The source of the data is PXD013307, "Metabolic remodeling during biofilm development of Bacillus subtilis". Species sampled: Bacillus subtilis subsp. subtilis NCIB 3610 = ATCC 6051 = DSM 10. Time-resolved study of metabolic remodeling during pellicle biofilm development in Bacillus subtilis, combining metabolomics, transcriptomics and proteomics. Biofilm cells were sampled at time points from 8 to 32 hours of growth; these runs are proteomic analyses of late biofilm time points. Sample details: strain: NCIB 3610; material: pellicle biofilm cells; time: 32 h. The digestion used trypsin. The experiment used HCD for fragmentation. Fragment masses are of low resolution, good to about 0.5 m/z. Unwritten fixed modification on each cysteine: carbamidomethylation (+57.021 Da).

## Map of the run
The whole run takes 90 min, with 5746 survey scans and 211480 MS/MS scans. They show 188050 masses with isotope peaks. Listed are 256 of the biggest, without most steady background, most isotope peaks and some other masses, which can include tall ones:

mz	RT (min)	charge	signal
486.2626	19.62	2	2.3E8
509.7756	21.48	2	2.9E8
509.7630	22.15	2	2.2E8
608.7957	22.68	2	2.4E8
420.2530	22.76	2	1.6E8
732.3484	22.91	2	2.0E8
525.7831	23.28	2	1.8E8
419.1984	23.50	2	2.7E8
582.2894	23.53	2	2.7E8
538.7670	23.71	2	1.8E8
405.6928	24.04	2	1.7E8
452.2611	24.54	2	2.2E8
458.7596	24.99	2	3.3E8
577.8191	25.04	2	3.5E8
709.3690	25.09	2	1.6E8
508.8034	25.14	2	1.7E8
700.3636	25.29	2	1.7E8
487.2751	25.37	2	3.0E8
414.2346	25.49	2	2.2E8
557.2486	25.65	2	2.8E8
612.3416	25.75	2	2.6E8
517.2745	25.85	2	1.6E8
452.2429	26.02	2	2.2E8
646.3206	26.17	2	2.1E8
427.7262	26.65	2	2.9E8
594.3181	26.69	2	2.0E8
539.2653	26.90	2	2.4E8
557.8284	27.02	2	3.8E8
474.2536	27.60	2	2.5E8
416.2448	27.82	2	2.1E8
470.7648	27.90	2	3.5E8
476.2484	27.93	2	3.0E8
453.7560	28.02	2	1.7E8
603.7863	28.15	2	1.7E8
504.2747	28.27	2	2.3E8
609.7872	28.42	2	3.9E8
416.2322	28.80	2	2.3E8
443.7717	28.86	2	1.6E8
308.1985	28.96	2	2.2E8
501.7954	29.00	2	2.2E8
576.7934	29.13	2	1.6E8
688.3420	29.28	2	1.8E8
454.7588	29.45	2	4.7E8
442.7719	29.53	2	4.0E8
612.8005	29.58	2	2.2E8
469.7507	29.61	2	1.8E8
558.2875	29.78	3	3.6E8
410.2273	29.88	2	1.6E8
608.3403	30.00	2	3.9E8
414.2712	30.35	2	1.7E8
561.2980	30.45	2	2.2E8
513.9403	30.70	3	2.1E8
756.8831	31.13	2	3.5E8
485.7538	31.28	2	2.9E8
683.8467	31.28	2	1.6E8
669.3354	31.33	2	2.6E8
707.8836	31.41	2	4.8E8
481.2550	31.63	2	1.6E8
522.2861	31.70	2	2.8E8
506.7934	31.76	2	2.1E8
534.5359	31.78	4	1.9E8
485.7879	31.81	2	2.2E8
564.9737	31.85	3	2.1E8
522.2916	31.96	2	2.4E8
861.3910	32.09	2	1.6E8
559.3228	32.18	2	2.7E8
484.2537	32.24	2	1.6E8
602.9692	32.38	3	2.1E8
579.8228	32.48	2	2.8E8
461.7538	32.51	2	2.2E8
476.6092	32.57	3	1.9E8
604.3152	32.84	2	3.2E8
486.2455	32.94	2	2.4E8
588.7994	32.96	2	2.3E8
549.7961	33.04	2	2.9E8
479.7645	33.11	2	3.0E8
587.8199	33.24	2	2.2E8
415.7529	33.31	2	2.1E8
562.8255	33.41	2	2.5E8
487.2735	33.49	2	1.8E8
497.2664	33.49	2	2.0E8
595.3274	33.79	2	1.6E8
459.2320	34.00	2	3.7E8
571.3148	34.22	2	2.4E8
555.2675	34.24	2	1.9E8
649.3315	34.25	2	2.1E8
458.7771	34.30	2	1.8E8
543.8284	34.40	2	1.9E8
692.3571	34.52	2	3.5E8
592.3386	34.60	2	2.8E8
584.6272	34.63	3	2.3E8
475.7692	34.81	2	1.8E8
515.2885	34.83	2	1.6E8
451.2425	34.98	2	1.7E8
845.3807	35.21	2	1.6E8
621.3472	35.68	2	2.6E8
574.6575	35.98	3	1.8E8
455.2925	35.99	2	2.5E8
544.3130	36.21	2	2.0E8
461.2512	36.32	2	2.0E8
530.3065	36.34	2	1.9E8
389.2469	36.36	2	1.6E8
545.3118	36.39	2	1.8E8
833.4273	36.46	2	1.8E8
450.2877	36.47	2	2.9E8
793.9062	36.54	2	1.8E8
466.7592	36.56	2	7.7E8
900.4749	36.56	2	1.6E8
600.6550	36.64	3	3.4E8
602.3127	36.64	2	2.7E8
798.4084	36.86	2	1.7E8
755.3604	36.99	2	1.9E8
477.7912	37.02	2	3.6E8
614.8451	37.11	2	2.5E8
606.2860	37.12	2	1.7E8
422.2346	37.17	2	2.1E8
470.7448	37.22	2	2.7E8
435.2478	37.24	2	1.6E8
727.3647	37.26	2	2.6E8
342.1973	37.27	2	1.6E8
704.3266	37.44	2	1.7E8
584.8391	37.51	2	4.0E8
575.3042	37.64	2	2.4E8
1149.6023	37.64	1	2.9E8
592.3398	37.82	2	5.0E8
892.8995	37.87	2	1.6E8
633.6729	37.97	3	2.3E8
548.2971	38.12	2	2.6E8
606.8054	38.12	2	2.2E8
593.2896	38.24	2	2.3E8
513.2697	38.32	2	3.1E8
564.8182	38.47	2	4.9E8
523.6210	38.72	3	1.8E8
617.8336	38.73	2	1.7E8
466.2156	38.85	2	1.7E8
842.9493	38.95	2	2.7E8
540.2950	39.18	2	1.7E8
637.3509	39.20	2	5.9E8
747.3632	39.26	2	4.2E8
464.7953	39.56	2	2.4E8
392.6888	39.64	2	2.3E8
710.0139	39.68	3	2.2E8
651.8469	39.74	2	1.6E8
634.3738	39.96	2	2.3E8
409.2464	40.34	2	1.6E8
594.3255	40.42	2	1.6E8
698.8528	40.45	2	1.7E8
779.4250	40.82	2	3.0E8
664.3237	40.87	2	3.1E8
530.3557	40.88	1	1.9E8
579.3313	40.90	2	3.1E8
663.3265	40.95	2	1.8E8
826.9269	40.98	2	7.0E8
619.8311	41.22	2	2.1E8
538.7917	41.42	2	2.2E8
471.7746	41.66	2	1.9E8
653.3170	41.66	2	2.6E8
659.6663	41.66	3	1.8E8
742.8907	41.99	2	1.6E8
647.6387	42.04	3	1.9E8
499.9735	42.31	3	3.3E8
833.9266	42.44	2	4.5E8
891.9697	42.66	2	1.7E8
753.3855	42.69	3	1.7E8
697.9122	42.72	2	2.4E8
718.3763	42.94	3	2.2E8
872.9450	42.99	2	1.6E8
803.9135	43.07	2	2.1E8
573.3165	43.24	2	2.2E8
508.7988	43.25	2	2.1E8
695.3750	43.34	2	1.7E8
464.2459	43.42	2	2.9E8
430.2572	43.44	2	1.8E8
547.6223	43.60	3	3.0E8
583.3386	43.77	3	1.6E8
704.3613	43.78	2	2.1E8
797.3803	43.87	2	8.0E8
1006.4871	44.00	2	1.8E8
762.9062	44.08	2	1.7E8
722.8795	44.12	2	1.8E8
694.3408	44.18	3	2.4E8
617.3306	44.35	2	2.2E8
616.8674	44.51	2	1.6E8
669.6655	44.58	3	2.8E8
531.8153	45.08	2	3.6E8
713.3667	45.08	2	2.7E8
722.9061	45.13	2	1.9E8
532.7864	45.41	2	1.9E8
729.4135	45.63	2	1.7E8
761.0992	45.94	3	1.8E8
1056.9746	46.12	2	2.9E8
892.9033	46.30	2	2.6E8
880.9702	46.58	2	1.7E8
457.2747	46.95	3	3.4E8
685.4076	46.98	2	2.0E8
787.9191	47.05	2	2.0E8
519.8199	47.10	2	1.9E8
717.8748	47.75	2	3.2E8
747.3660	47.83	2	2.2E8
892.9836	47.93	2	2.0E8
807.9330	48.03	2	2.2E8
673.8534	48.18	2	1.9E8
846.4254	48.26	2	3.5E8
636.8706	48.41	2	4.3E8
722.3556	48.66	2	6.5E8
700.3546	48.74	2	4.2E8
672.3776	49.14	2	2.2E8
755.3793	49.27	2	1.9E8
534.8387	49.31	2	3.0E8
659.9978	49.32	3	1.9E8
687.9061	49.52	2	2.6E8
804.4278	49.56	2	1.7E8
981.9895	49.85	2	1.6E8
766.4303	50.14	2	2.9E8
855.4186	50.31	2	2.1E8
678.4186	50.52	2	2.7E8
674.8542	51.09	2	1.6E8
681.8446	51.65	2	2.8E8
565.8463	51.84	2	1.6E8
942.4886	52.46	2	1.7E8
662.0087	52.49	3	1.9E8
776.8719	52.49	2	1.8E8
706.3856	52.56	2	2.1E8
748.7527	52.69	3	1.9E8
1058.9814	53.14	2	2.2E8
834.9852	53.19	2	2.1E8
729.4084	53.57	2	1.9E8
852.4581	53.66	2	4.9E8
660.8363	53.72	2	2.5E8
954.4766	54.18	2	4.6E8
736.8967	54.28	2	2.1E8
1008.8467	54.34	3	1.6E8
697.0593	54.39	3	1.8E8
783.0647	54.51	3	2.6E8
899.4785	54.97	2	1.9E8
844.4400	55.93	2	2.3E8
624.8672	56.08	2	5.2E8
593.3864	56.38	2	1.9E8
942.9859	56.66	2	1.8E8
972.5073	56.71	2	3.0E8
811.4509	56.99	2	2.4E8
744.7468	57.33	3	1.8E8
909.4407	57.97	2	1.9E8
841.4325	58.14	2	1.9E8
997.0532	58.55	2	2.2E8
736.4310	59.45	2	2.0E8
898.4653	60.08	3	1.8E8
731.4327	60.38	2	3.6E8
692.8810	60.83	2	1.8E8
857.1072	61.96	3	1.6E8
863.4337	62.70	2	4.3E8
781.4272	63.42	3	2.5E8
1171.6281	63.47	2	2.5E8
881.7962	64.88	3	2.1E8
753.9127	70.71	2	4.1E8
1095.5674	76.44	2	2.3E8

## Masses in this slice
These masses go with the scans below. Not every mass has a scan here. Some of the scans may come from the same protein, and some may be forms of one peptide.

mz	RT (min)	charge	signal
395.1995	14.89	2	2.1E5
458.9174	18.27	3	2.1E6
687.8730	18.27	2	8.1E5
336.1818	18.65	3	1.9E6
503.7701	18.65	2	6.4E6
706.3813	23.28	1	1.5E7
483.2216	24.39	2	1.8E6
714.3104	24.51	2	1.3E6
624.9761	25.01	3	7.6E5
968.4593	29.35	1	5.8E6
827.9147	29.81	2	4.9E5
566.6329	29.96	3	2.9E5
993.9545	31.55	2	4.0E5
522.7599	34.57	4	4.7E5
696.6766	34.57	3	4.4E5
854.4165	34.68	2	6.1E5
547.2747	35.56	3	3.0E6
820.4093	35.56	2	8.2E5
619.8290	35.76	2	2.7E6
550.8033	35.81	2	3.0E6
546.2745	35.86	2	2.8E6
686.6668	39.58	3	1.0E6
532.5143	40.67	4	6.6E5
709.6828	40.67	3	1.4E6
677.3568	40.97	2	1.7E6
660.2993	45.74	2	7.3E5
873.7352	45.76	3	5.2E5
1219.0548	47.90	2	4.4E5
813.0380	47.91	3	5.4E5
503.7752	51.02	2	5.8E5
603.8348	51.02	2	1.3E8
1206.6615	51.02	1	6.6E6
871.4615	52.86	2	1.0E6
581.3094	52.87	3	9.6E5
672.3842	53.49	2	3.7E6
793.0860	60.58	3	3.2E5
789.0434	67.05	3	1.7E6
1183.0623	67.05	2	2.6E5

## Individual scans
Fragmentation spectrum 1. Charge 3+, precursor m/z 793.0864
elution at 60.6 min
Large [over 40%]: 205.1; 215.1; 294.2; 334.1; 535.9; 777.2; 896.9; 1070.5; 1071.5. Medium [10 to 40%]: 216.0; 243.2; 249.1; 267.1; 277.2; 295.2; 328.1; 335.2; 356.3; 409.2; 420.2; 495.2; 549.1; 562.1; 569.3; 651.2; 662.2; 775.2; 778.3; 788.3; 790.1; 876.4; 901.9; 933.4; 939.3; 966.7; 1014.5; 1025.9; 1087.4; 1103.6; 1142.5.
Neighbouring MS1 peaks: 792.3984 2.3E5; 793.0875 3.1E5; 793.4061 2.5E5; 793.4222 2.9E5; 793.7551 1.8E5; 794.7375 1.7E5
Explained peaks: 215.1 (b2), 896.9 (y15++), 1025.9 (y17++), 788.3 (y6), 1103.6 (y9), 933.4 (b8), 328.1 (b3)
Shortlist:
  DVIEEPIHDLLDISGWELRK (90%)
Protein: Uncharacterized protein YcgL (ycgL, P94389)

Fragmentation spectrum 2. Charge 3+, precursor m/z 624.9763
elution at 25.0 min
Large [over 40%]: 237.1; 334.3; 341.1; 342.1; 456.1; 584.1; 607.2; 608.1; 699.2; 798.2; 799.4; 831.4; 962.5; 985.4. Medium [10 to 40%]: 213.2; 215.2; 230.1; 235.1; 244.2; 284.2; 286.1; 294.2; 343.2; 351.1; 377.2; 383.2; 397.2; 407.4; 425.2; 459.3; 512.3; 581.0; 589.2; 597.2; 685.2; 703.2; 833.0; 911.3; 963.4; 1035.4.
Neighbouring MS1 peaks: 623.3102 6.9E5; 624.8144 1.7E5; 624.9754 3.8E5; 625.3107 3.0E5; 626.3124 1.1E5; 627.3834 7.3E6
Explained peaks: 798.2 (y7), 341.1 (y3), 699.2 (y6), 831.4 (b8), 456.1 (y4), 584.1 (y5), 962.5 (b9), 799.4 (y7 isotope), 911.3 (y8), 284.2 (y2), 685.2 (b7-H2O), 230.1 (b2), 703.2 (b7), 963.4 (b9 isotope)
Shortlist:
  KTGVDTTQMIVDQDGHK (99%)
Protein: 5-dehydro-2-deoxygluconokinase (iolC, P42414)

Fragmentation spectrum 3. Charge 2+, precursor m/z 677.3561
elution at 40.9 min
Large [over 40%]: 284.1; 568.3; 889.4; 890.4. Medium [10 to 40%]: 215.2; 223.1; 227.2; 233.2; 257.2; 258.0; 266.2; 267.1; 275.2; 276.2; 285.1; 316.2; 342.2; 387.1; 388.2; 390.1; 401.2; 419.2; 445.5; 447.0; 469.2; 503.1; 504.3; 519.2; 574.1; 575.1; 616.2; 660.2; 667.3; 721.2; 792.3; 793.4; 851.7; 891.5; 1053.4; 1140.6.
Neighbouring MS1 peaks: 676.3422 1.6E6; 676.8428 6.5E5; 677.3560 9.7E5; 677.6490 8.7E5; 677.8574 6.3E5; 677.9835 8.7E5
Explained peaks: 284.1 (b3-H2O), 889.4 (y8), 215.2 (b2), 445.5 (y8++), 275.2 (y2), 792.3 (y7), 258.0 (y2-NH3), 574.1 (y5), 390.1 (y3), 503.1 (y4), 257.2 (y2-H2O), 447.0 (b4-H2O), 721.2 (y6)
Shortlist:
  LTSYPAFALDQK (99%)
Protein: Uncharacterized protein YdjN (ydjN, O34353)

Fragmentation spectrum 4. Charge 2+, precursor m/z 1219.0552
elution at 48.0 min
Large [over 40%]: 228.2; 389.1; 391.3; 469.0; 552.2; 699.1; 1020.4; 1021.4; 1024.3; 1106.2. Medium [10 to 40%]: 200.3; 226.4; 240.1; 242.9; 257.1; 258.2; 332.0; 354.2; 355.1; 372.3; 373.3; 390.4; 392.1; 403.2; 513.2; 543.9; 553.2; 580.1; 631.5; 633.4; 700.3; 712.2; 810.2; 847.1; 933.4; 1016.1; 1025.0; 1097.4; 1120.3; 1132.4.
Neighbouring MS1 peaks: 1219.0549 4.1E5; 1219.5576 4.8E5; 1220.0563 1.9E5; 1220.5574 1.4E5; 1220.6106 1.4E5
Explained peaks: 391.3 (b3), 228.2 (b2), 389.1 (y3), 552.2 (y4), 1020.4 (y8), 699.1 (y5), 1024.3 (y18++), 1021.4 (y8 isotope), 700.3 (y5 isotope), 373.3 (b3-H2O), 258.2 (y2-NH3), 553.2 (y4 isotope), 392.1 (b3 isotope), 933.4 (y7), 257.1 (y2-H2O)
Shortlist:
  NLYPAANDQDDTVSSFFYNQK (90%)
Protein: Uncharacterized protein YdjN (ydjN, O34353)

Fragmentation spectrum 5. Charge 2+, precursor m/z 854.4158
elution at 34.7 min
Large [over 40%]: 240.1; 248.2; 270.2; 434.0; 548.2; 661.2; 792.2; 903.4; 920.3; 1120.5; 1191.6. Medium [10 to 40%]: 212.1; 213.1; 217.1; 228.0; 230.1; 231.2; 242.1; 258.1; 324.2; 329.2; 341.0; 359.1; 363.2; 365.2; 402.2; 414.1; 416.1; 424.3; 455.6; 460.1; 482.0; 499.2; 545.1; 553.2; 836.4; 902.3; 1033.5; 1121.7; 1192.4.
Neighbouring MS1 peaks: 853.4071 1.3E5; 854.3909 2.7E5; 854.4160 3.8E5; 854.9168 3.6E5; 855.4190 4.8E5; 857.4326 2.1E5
Explained peaks: 1120.5 (y10), 792.2 (y7), 661.2 (y6), 548.2 (y5), 248.2 (y2), 920.3 (y8), 1191.6 (y11), 903.4 (y8-NH3), 270.2 (b3-H2O), 434.0 (y4), 363.2 (y3), 1121.7 (y10 isotope), 230.1 (y2-H2O), 416.1 (b4), 1033.5 (y9), 902.3 (y8-H2O), 499.2 (b5-H2O)
Shortlist:
  GTEQTASIQMLNADTK (99%)
Protein: Uncharacterized protein YdjN (ydjN, O34353)

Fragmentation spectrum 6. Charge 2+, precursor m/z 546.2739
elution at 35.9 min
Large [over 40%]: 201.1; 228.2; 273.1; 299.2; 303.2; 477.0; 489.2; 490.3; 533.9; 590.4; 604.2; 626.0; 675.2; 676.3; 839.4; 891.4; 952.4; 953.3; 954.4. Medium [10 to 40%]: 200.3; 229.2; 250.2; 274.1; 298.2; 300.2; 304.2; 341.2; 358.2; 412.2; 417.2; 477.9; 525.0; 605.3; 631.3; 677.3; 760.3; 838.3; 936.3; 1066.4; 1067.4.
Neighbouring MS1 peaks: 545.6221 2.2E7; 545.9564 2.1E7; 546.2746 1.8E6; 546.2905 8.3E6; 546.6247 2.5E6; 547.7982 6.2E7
Explained peaks: 675.2 (b6), 891.4 (y7), 201.1 (b2), 631.3 (y5), 760.3 (y6), 417.2 (y3)
Shortlist:
  AEMETLLER (90%)
Protein: Uncharacterized protein YcgL (ycgL, P94389)

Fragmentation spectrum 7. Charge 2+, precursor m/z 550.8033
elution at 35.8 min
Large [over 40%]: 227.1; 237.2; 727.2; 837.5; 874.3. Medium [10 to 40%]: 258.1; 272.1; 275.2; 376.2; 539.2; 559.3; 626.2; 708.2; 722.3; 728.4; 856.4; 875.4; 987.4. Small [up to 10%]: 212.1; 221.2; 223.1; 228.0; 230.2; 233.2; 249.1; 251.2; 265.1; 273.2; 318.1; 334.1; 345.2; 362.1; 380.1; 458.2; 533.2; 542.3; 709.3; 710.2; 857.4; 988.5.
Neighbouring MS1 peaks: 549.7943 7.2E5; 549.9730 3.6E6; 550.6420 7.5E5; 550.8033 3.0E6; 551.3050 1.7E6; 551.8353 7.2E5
Explained peaks: 874.3 (y7), 227.1 (b2), 727.2 (y6), 875.4 (y7 isotope), 626.2 (y5), 987.4 (y8), 376.2 (y3), 856.4 (y7-H2O), 728.4 (y6 isotope), 275.2 (y2), 539.2 (y4), 258.1 (y2-NH3), 988.5 (y8 isotope), 458.2 (b4-NH3)
Shortlist:
  ILFTSYTQK (99%)
Protein: Uncharacterized protein YdjN (ydjN, O34353)

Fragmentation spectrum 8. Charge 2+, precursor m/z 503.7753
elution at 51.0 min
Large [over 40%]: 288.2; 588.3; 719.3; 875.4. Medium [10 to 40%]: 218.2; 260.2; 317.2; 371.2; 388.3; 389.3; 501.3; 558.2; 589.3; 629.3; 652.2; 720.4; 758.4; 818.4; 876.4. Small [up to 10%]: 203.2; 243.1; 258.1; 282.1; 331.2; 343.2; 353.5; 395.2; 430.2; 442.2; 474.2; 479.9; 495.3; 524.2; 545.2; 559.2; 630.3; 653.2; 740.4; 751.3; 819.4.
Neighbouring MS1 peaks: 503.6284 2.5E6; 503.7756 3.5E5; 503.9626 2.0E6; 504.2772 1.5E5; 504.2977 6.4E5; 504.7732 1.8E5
Explained peaks: 719.3 (y7), 875.4 (y9), 588.3 (y6), 288.2 (b3), 388.3 (y4), 876.4 (y9 isotope), 818.4 (y8), 720.4 (y7 isotope), 218.2 (y2), 501.3 (y5), 589.3 (y6 isotope), 260.2 (a3), 371.2 (y4-NH3), 331.2 (y3), 819.4 (y8 isotope)
Shortlist:
  MGVMSLGIAK (99%)
Protein: Phosphocarrier protein HPr (ptsH, P08877)

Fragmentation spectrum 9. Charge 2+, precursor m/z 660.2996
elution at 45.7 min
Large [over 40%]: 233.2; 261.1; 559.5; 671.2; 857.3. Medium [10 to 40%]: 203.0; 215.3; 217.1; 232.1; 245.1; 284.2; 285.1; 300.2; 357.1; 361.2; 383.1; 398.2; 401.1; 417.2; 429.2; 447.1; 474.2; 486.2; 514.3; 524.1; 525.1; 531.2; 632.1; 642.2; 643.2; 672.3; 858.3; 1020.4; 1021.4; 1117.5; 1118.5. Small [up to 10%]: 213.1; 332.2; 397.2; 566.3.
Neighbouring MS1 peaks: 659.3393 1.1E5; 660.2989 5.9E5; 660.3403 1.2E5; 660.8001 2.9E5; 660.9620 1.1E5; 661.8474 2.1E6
Explained peaks: 857.3 (y6), 559.5 (y8++), 671.2 (y5), 1020.4 (y7), 1117.5 (y8), 858.3 (y6 isotope), 524.1 (y4), 232.1 (y2), 672.3 (y5 isotope), 1118.5 (y8 isotope), 361.2 (y3), 300.2 (b3), 203.0 (b2), 1021.4 (y7 isotope), 429.2 (y6++), 525.1 (y4 isotope)
Shortlist:
  MAPYWFYEGR (99%)
Protein: Uncharacterized protein YybI (yybI, P37495)

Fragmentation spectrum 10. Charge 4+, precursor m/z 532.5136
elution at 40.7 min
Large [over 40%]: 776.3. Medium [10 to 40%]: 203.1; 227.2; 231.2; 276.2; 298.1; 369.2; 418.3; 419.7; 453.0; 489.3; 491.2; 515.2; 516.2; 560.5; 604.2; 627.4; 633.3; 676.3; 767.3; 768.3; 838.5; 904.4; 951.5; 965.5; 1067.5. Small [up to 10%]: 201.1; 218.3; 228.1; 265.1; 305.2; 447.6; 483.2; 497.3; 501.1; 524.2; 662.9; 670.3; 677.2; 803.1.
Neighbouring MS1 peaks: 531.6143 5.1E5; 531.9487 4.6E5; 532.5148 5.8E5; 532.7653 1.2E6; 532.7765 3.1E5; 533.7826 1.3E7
Explained peaks: 776.3 (y13++), 203.1 (a2), 633.3 (y16+++), 231.2 (b2), 604.2 (y5), 560.5 (y14+++), 453.0 (y7++), 491.2 (y4), 904.4 (y7), 676.3 (y17+++), 1067.5 (y8), 627.4 (y10++), 662.9 (y11++)
Shortlist:
  TEAFKPEASVYHYINMAR (99%)
Protein: Uncharacterized protein YcgL (ycgL, P94389)

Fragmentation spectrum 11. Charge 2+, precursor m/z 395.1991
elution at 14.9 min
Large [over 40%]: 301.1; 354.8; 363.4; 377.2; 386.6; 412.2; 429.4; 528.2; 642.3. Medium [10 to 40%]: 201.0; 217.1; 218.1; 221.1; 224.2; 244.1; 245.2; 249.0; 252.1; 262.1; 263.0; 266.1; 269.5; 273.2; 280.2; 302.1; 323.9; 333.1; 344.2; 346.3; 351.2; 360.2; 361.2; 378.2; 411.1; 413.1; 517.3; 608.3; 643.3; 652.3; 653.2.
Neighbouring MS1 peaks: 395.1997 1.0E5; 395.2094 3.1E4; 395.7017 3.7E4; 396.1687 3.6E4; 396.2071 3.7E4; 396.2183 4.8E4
Explained peaks: 301.1 (y3), 429.4 (y4), 528.2 (y5), 642.3 (y6), 244.1 (y2), 361.2 (b3), 262.1 (b2), 344.2 (b3-NH3), 333.1 (a3)
Shortlist:
  M[Oxidation]NVQGPK (99%)
Protein: Uncharacterized zinc protease YmfH (ymfH, O31766)

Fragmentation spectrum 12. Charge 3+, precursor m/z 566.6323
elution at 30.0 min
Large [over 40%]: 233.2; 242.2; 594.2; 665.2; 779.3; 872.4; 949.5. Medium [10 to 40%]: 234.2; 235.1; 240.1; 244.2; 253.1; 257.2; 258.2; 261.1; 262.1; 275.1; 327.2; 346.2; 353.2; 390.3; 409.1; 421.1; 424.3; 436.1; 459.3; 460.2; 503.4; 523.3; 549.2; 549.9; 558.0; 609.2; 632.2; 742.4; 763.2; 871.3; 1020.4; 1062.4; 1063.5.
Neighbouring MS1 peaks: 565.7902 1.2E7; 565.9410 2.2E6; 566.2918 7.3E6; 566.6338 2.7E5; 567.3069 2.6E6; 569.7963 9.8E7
Explained peaks: -
Shortlist: unknown

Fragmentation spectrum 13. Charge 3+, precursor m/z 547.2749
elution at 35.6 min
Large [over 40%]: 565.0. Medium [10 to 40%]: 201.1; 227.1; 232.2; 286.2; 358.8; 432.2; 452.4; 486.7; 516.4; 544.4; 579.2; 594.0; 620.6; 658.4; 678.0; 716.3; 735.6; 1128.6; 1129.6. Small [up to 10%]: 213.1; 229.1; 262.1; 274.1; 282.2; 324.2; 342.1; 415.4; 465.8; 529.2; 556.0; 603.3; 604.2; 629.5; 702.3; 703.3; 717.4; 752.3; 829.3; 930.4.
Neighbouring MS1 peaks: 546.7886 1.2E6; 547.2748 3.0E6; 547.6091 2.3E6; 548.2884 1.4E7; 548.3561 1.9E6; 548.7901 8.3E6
Explained peaks: 565.0 (y10++), 716.3 (y6), 1128.6 (y10), 678.0 (y12++), 579.2 (y5), 452.4 (y12+++), 358.8 (y6++), 232.2 (y2), 432.2 (y4), 735.6 (y13++), 1129.6 (y10 isotope), 286.2 (b3), 516.4 (y9++), 465.8 (y8++), 717.4 (y6 isotope), 930.4 (y8), 556.0 (y10-H2O++), 829.3 (y7), 629.5 (y11++), 415.4 (y7++)
Shortlist:
  GIDPEPTTIHFAEGR (99%)
Protein: Uncharacterized protein YdjN (ydjN, O34353)

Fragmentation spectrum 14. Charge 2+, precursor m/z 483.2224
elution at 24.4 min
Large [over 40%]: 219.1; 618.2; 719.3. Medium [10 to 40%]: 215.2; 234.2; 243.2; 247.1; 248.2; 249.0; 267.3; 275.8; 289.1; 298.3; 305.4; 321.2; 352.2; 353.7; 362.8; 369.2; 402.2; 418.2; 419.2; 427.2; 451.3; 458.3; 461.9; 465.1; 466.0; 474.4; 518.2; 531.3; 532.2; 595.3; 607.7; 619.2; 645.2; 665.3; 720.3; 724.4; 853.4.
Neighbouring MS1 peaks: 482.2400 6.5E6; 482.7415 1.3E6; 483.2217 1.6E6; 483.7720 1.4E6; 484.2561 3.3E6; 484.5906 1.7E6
Explained peaks: 719.3 (y6), 219.1 (a2), 618.2 (y5), 402.2 (y3), 247.1 (b2), 531.3 (y4), 720.3 (y6 isotope), 474.4 (parent-H2O++), 619.2 (y5 isotope), 289.1 (y2)
Shortlist:
  DMTSELNR (99%)
Protein: Uncharacterized protein YcgL (ycgL, P94389)

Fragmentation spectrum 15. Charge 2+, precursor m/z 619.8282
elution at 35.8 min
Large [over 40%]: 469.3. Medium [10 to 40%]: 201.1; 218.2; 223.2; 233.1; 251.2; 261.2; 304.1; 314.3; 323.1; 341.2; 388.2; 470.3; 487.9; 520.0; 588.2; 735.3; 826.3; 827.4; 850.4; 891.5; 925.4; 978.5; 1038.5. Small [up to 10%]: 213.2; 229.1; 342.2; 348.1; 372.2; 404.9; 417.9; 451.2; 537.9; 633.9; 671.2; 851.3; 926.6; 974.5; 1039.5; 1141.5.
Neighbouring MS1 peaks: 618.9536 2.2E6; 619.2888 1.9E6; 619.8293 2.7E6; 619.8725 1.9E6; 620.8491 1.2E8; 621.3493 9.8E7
Explained peaks: 201.1 (b2), 314.3 (y3-NH3), 218.2 (y2), 1038.5 (y10), 520.0 (y10++), 891.5 (y9), 388.2 (y4), 735.3 (y7), 417.9 (y8++), 1039.5 (y10 isotope), 348.1 (b3)
Shortlist:
  SIM[Oxidation]GVM[Oxidation]SLGIAK (99%)
Protein: Phosphocarrier protein HPr (ptsH, P08877)

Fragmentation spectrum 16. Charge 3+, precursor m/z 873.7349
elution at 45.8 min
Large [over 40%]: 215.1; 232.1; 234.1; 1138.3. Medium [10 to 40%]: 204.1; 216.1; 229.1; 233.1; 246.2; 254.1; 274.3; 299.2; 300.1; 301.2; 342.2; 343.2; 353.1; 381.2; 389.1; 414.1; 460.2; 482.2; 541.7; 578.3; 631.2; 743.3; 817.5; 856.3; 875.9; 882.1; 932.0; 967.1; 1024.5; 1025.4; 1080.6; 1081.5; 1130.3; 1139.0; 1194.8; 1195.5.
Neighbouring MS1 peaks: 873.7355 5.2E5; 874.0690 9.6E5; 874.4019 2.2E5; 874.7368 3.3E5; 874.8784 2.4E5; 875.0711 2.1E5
Explained peaks: 232.1 (b2), 234.1 (y2), 1138.3 (y19++), 381.2 (y3), 204.1 (a2), 482.2 (y4), 1194.8 (y20++), 817.5 (y13++), 1080.6 (y18++), 460.2 (b4), 967.1 (y16++), 882.1 (y14++)
Shortlist:
  ACIDLNAVEYNRPMEETMTFSK (90%)
Protein: 5-dehydro-2-deoxygluconokinase (iolC, P42414)

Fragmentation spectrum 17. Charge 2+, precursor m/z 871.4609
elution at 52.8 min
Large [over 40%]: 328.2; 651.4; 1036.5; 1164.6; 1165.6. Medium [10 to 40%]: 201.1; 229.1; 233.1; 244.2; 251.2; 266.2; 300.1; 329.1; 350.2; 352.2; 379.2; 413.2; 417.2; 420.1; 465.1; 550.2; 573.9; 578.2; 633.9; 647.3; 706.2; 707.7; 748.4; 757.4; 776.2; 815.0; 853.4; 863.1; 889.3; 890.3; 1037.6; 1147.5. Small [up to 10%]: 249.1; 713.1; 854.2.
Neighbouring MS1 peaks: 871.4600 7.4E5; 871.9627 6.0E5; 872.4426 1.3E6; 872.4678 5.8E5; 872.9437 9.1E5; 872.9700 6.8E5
Explained peaks: 651.4 (y10++), 1164.6 (y9), 1036.5 (y8), 328.2 (b3), 1165.6 (y9 isotope), 229.1 (b2), 889.3 (y7), 776.2 (y6), 578.2 (b5), 1037.6 (y8 isotope), 550.2 (a5), 647.3 (y5), 417.2 (y3), 1147.5 (y9-NH3), 706.2 (b6), 757.4 (y12++), 815.0 (y13++), 413.2 (a4), 300.1 (a3), 853.4 (b7), 890.3 (y7 isotope), 201.1 (a2)
Shortlist:
  IDVIHQFIETEIER (99%)
Protein: Uncharacterized protein YcgL (ycgL, P94389)

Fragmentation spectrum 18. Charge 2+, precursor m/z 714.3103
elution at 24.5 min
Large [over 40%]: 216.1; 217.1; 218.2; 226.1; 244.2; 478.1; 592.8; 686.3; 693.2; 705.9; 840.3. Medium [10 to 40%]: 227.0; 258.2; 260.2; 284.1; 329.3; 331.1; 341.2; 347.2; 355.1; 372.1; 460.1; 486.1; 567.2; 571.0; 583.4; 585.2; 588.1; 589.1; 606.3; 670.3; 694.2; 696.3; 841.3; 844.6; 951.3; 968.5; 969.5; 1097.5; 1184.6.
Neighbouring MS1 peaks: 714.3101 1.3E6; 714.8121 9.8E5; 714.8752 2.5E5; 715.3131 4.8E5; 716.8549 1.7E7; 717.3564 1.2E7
Explained peaks: 840.3 (y7), 693.2 (y6), 218.2 (y2), 217.1 (b2), 478.1 (y4), 968.5 (y8), 347.2 (y3), 460.1 (b4), 694.2 (y6 isotope), 331.1 (b3), 606.3 (y5), 969.5 (y8 isotope), 841.3 (y7 isotope), 1097.5 (y9), 571.0 (b5-NH3), 588.1 (b5)
Shortlist:
  SENEQFSQMEAK (99%)
Protein: Uncharacterized protein YutG (yutG, O32124)

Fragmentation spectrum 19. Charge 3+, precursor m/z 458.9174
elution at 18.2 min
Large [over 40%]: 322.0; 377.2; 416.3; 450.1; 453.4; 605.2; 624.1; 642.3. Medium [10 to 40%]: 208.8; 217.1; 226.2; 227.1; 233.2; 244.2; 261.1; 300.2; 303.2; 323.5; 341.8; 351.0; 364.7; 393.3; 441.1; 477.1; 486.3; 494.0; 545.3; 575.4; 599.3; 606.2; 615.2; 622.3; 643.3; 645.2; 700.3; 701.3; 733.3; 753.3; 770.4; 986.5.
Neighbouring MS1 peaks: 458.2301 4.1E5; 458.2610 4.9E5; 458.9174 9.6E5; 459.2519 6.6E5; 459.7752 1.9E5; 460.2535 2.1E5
Explained peaks: 322.0 (y5++), 624.1 (y10++), 642.3 (y5), 416.3 (y3), 605.2 (b5), 643.3 (y5 isotope), 545.3 (y4), 208.8 (y3++ or y5-H2O+++), 733.3 (b6), 575.4 (y9++), 494.0 (y8++), 303.2 (y2), 226.2 (b2), 986.5 (y8), 606.2 (b5 isotope), 753.3 (y6-NH3), 770.4 (y6)
Shortlist:
  KPYTDQPEIKR (99%)
Protein: Uncharacterized zinc protease YmfH (ymfH, O31766)

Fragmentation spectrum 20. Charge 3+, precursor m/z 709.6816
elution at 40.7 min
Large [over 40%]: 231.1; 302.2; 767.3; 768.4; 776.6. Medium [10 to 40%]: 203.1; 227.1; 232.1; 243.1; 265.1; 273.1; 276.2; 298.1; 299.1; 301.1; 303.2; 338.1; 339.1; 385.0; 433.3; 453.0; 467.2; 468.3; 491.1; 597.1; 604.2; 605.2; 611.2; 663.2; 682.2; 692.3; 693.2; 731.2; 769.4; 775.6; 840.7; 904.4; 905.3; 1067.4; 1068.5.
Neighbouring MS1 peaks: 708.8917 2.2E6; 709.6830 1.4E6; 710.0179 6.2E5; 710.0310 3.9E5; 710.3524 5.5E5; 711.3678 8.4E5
Same neutral mass as scan 10, in a different charge state and at about the same time. The peaks in common include that scan's b2, y4, y5, y7, y7++, y8 and y11++.
Explained peaks: 231.1 (b2), 302.2 (b3), 767.3 (y6), 203.1 (a2), 453.0 (y7++), 604.2 (y5), 904.4 (y7), 663.2 (y11++), 491.1 (y4), 1067.4 (y8), 775.6 (y13++)
Shortlist:
  TEAFKPEASVYHYINMAR (99%)
Protein: Uncharacterized protein YcgL (ycgL, P94389)

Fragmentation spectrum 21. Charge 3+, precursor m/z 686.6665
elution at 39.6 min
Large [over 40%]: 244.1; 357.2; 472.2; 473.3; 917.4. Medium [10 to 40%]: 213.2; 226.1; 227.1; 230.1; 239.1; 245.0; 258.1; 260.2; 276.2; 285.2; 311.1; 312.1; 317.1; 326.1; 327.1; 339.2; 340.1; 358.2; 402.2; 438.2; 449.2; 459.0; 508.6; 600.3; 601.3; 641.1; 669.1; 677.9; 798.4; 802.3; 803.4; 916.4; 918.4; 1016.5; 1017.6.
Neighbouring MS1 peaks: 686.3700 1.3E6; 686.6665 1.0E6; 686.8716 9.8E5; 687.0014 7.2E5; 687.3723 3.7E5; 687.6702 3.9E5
Explained peaks: -
Shortlist: no peptide assigned

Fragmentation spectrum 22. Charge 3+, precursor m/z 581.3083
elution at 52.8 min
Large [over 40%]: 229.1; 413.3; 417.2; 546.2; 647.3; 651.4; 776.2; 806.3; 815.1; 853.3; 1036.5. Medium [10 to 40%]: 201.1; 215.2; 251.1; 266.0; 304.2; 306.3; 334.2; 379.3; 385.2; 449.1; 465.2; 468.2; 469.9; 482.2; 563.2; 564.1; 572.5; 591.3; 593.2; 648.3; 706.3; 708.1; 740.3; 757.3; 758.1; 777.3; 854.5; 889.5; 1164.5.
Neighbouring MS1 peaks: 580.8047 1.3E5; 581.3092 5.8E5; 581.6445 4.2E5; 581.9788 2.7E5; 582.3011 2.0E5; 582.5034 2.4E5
The same neutral mass as scan 17, at another charge and at about the same time. Shared peaks include scan 17's y5, y6, y7, y8, y9, y10++, y12++ and y13++.
Explained peaks: 776.2 (y6), 647.3 (y5), 815.1 (y13++), 651.4 (y10++), 853.3 (b7), 417.2 (y3), 229.1 (b2), 1036.5 (y8), 546.2 (y4), 777.3 (y6 isotope), 1164.5 (y9), 889.5 (y7), 706.3 (b6), 304.2 (y2), 854.5 (b7 isotope), 201.1 (a2), 757.3 (y12++), 708.1 (y11++), 648.3 (y5 isotope)
Shortlist:
  IDVIHQFIETEIER (99%)
Protein: Uncharacterized protein YcgL (ycgL, P94389)

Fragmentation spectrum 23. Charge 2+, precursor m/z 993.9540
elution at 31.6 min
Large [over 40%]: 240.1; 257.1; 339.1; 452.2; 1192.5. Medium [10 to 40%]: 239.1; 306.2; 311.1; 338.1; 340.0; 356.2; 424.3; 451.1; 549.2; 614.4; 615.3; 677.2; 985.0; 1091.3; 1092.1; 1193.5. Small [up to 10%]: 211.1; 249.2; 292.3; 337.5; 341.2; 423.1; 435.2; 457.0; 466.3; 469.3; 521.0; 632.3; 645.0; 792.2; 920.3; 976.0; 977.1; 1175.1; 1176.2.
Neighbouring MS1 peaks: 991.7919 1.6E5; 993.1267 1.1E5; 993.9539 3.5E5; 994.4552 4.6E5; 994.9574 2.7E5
Explained peaks: 339.1 (b3-NH3), 240.1 (b2-NH3), 1192.5 (y10), 257.1 (b2), 452.2 (b4-NH3), 338.1 (b3-H2O), 985.0 (parent-H2O++), 1091.3 (y9), 239.1 (b2-H2O), 356.2 (b3), 306.2 (y2), 451.1 (b4-H2O), 615.3 (b5-NH3), 1193.5 (y10 isotope), 677.2 (y5), 549.2 (y4), 614.4 (b5-H2O), 435.2 (y3), 469.3 (b4), 920.3 (y7), 632.3 (b5)
Shortlist:
  QQVLYYTGNNEQNEMR (99%)
Protein: Uncharacterized protein YdjN (ydjN, O34353)

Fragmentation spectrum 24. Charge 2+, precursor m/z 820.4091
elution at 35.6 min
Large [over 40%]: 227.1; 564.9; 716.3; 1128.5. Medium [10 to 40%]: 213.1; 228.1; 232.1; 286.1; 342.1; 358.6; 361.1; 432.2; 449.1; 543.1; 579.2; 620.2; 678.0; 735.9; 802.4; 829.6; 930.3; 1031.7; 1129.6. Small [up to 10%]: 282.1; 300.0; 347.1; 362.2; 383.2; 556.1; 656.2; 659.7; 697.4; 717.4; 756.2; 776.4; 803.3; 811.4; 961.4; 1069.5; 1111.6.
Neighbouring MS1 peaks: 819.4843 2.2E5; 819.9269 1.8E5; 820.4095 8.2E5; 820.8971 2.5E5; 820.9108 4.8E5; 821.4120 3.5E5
Same neutral mass as scan 13, in a different charge state and at about the same time. The peaks in common include scan 13's y4, y5, y6, y8, y10, y10++, y12++ and y13++.
Explained peaks: 564.9 (y10++), 1128.5 (y10), 716.3 (y6), 1129.6 (y10 isotope), 678.0 (y12++), 579.2 (y5), 432.2 (y4), 232.1 (y2), 930.3 (y8), 286.1 (b3), 1031.7 (y9), 361.1 (y3), 735.9 (y13++), 1111.6 (y10-NH3), 383.2 (b4), 717.4 (y6 isotope)
Shortlist:
  GIDPEPTTIHFAEGR (99%)
Protein: Uncharacterized protein YdjN (ydjN, O34353)

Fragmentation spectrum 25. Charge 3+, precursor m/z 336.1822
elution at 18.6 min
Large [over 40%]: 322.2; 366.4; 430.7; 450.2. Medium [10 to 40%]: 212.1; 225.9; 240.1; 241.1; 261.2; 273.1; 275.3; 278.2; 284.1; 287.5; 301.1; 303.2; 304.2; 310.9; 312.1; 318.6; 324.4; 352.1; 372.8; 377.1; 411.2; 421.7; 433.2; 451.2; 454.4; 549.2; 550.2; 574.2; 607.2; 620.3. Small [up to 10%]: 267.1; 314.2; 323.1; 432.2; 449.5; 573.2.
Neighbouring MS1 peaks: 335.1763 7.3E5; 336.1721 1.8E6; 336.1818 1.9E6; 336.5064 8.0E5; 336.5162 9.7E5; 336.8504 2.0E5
Explained peaks: 450.2 (y3), 430.7 (b7++), 421.7 (b7-H2O++), 549.2 (y4), 310.9 (y5++), 275.3 (y4++), 451.2 (y3 isotope), 303.2 (y2), 620.3 (y5), 550.2 (y4 isotope), 432.2 (y3-H2O)
Shortlist:
  EQEAVFRK (80%)
Protein: Uncharacterized zinc protease YmfH (ymfH, O31766), if the peptide is right

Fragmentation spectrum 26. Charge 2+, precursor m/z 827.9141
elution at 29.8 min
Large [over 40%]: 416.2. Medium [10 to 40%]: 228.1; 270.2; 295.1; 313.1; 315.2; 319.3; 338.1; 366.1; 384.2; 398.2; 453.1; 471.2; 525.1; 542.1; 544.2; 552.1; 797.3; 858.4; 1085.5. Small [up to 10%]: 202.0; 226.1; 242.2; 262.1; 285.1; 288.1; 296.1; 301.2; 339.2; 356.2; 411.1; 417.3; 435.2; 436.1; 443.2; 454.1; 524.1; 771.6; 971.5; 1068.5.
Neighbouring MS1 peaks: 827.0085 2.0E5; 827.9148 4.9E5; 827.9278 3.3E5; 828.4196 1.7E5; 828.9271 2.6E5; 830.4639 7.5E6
Explained peaks: -
Shortlist: unknown

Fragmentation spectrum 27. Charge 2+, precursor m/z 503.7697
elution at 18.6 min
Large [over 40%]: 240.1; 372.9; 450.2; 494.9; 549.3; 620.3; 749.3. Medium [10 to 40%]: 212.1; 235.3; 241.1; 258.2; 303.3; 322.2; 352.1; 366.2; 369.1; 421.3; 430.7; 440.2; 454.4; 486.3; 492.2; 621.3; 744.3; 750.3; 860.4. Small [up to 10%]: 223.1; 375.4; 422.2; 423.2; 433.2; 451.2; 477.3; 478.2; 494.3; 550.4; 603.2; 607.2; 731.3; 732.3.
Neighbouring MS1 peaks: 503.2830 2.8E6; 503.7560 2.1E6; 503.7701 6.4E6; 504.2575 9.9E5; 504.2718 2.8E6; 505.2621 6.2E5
Explained peaks: 494.9 (parent-H2O++), 749.3 (y6), 240.1 (b2-H2O), 620.3 (y5), 450.2 (y3), 549.3 (y4), 369.1 (b3-H2O), 621.3 (y5 isotope), 750.3 (y6 isotope), 440.2 (b4-H2O), 258.2 (b2), 303.3 (y2), 860.4 (b7), 451.2 (y3 isotope), 375.4 (y6++), 732.3 (y6-NH3), 731.3 (y6-H2O), 433.2 (y3-NH3), 550.4 (y4 isotope)
Shortlist:
  EQEAVFRK (95%)
Protein: Uncharacterized zinc protease YmfH (ymfH, O31766)

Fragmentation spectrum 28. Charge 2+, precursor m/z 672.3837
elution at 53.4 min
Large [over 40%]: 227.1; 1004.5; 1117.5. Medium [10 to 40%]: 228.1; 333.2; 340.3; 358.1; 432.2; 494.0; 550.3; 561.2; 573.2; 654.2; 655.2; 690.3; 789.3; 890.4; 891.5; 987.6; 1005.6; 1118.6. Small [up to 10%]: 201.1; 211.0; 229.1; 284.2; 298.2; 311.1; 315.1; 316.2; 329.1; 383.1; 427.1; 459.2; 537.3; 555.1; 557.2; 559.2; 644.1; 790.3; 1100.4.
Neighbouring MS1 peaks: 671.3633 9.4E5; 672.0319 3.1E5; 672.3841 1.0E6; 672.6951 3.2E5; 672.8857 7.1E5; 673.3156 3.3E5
Explained peaks: 227.1 (b2), 1004.5 (y8), 1117.5 (y9), 890.4 (y7), 333.2 (y2), 1118.6 (y9 isotope), 690.3 (y5), 789.3 (y6), 1005.6 (y8 isotope), 654.2 (b6), 891.5 (y7 isotope), 561.2 (y4), 432.2 (y3), 340.3 (b3), 550.3 (y9-H2O++), 1100.4 (y9-NH3), 315.1 (y2-H2O), 559.2 (y9++), 790.3 (y6 isotope), 537.3 (b5-H2O)
Shortlist:
  LLLNTVEEVWK (99%)
Protein: Uncharacterized protein YcgL (ycgL, P94389)

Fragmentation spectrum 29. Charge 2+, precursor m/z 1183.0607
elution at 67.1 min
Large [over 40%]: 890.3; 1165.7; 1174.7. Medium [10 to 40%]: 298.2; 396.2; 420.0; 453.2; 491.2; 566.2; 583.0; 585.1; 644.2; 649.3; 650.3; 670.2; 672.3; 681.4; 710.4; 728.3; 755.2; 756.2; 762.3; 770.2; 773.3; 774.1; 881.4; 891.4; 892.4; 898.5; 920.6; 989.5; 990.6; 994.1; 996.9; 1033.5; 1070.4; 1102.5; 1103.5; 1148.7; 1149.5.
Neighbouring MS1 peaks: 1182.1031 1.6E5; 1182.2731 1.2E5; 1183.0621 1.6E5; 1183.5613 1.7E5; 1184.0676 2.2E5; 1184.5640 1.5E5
Explained peaks: 890.3 (y10), 649.3 (y7), 773.3 (b7), 989.5 (y11), 755.2 (b7-H2O), 891.4 (y10 isotope), 672.3 (b6), 1033.5 (b9), 1102.5 (y12), 491.2 (y5), 420.0 (y4), 756.2 (b7-H2O isotope), 762.3 (y8), 990.6 (y11 isotope), 644.2 (a6)
Shortlist:
  STGECHTFLDDIVGAISAAASSR (99%)
Protein: Uncharacterized protein YutG (yutG, O32124)

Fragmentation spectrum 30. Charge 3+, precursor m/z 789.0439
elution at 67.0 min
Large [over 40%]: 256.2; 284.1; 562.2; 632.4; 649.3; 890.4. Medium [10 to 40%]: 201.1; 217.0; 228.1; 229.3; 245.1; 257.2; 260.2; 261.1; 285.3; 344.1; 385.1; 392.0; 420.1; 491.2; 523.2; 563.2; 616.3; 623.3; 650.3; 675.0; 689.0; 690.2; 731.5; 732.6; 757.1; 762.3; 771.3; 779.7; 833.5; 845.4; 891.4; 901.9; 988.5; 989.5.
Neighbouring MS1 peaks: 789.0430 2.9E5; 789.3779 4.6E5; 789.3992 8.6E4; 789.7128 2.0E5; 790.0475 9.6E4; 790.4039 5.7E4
The same neutral mass as scan 29, in a different charge state and at about the same time. Recurring here: scan 29's y4, y5, y7, y8, y10 and y11.
Explained peaks: 649.3 (y7), 890.4 (y10), 632.4 (b11++), 562.2 (y6), 891.4 (y10 isotope), 762.3 (y8), 491.2 (y5), 989.5 (y11), 650.3 (y7 isotope), 833.5 (y9), 689.0 (b12++), 420.1 (y4), 623.3 (b11-H2O++), 228.1 (b3-H2O), 563.2 (y6 isotope), 245.1 (y2-NH3)
Shortlist:
  STGECHTFLDDIVGAISAAASSR (90%)
Protein: Uncharacterized protein YutG (yutG, O32124)

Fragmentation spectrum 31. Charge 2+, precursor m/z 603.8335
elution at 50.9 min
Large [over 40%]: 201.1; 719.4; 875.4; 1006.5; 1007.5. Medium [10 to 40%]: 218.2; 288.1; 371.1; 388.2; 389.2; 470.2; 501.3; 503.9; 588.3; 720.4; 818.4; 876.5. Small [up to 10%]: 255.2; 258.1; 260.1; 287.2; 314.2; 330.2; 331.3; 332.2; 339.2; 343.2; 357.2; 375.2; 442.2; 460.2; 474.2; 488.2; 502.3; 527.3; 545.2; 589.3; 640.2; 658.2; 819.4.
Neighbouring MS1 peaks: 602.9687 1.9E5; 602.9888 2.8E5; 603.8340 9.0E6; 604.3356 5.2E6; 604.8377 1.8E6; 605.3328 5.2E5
Relative to scan 15, this peptide measures about 31.99 Da lighter. Shared peaks include that scan's b2, y2 and y4. Moved by the same mass, divided by the ion's charge: scan 15's y10 to 1006.5, y10++ to 503.9.
Explained peaks: 875.4 (y9), 1006.5 (y10), 719.4 (y7), 201.1 (b2), 1007.5 (y10 isotope), 588.3 (y6), 388.2 (y4), 389.2 (b4), 818.4 (y8), 720.4 (y7 isotope), 218.2 (y2), 501.3 (y5), 503.9 (y10++), 371.1 (b4-H2O or y4-NH3), 470.2 (b5-H2O), 460.2 (a5), 332.2 (b3), 331.3 (y3), 589.3 (y6 isotope), 488.2 (b5), 502.3 (y5 isotope), 819.4 (b8)
Shortlist:
  SIMGVMSLGIAK (99%)
Protein: Phosphocarrier protein HPr (ptsH, P08877)

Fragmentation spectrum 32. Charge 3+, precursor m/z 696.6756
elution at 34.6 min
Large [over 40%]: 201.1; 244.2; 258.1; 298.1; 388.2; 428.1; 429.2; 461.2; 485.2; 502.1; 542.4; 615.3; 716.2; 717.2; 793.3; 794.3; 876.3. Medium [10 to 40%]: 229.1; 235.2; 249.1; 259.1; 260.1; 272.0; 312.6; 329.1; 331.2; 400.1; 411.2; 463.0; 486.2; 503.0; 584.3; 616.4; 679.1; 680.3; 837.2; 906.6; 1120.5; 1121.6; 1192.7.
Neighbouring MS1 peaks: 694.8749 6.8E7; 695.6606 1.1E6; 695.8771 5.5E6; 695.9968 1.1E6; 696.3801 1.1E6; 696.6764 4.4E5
Explained peaks: 615.3 (y5), 502.1 (y4), 429.2 (b3), 716.2 (y6), 876.3 (y7), 542.4 (b9++), 388.2 (y3), 616.4 (y5 isotope), 503.0 (y4 isotope), 1120.5 (y9)
Shortlist:
  KYHPDLTIDECTLNVNR (99%)
Protein: Uncharacterized protein YutG (yutG, O32124)

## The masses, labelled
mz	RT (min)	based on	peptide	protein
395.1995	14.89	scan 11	M[Oxidation]NVQGPK	ymfH
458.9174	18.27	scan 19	KPYTDQPEIKR	ymfH
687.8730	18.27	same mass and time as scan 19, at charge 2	KPYTDQPEIKR	ymfH
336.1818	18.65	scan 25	EQEAVFRK (uncertain)	ymfH, if the peptide is right
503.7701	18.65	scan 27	EQEAVFRK	ymfH
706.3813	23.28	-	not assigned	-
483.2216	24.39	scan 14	DMTSELNR	ycgL
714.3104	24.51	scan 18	SENEQFSQMEAK	yutG
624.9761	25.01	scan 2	KTGVDTTQMIVDQDGHK	iolC
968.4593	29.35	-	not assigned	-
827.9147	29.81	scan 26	not assigned	-
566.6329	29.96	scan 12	not assigned	-
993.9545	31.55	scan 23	QQVLYYTGNNEQNEMR	ydjN
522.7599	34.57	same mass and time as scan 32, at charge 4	KYHPDLTIDECTLNVNR	yutG
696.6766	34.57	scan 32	KYHPDLTIDECTLNVNR	yutG
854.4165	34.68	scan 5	GTEQTASIQMLNADTK	ydjN
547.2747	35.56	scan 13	GIDPEPTTIHFAEGR	ydjN
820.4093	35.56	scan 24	GIDPEPTTIHFAEGR	ydjN
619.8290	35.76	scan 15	SIM[Oxidation]GVM[Oxidation]SLGIAK	ptsH
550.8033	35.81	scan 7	ILFTSYTQK	ydjN
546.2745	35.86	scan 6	AEMETLLER	ycgL
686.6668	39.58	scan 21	not assigned	-
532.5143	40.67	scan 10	TEAFKPEASVYHYINMAR	ycgL
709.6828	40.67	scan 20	TEAFKPEASVYHYINMAR	ycgL
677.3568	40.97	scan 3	LTSYPAFALDQK	ydjN
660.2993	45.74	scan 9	MAPYWFYEGR	yybI
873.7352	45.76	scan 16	ACIDLNAVEYNRPMEETMTFSK	iolC
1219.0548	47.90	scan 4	NLYPAANDQDDTVSSFFYNQK	ydjN
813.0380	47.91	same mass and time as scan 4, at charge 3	NLYPAANDQDDTVSSFFYNQK	ydjN
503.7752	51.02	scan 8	MGVMSLGIAK	ptsH
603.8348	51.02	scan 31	SIMGVMSLGIAK	ptsH
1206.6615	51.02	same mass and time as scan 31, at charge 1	SIMGVMSLGIAK	ptsH
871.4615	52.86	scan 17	IDVIHQFIETEIER	ycgL
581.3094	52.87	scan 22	IDVIHQFIETEIER	ycgL
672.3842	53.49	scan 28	LLLNTVEEVWK	ycgL
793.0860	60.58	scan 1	DVIEEPIHDLLDISGWELRK	ycgL
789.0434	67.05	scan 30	STGECHTFLDDIVGAISAAASSR	yutG
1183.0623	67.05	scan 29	STGECHTFLDDIVGAISAAASSR	yutG

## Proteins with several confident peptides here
- Scans 1, 6, 10, 14, 17, 20, 22 and 28: 6 peptides of Uncharacterized protein YcgL (ycgL, P94389). These scans cover residues 61-80, 117-134, 190-198, 211-224 and 238-256 of its 260 residues.
- Scans 2 and 16: 2 peptides of 5-dehydro-2-deoxygluconokinase (iolC, P42414). These scans cover residues 19-40 and 81-97 of its 325 residues.
- Scans 3, 4, 5, 7, 13, 23 and 24: 6 peptides of Uncharacterized protein YdjN (ydjN, O34353). These scans cover residues 71-98, 157-177, 202-216 and 242-266 of its 348 residues.
- Scans 8, 15 and 31: 2 peptides of Phosphocarrier protein HPr (ptsH, P08877). These scans cover residues 46-57 of its 88 residues.
- Scans 11, 19 and 27: 3 peptides of Uncharacterized zinc protease YmfH (ymfH, O31766). These scans cover residues 225-235, 240-247 and 253-259 of its 428 residues. Scan 25 may belong here too.
- Scans 18, 29, 30 and 32: 3 peptides of Uncharacterized protein YutG (yutG, O32124). These scans cover residues 2-13, 38-54 and 135-157 of its 166 residues.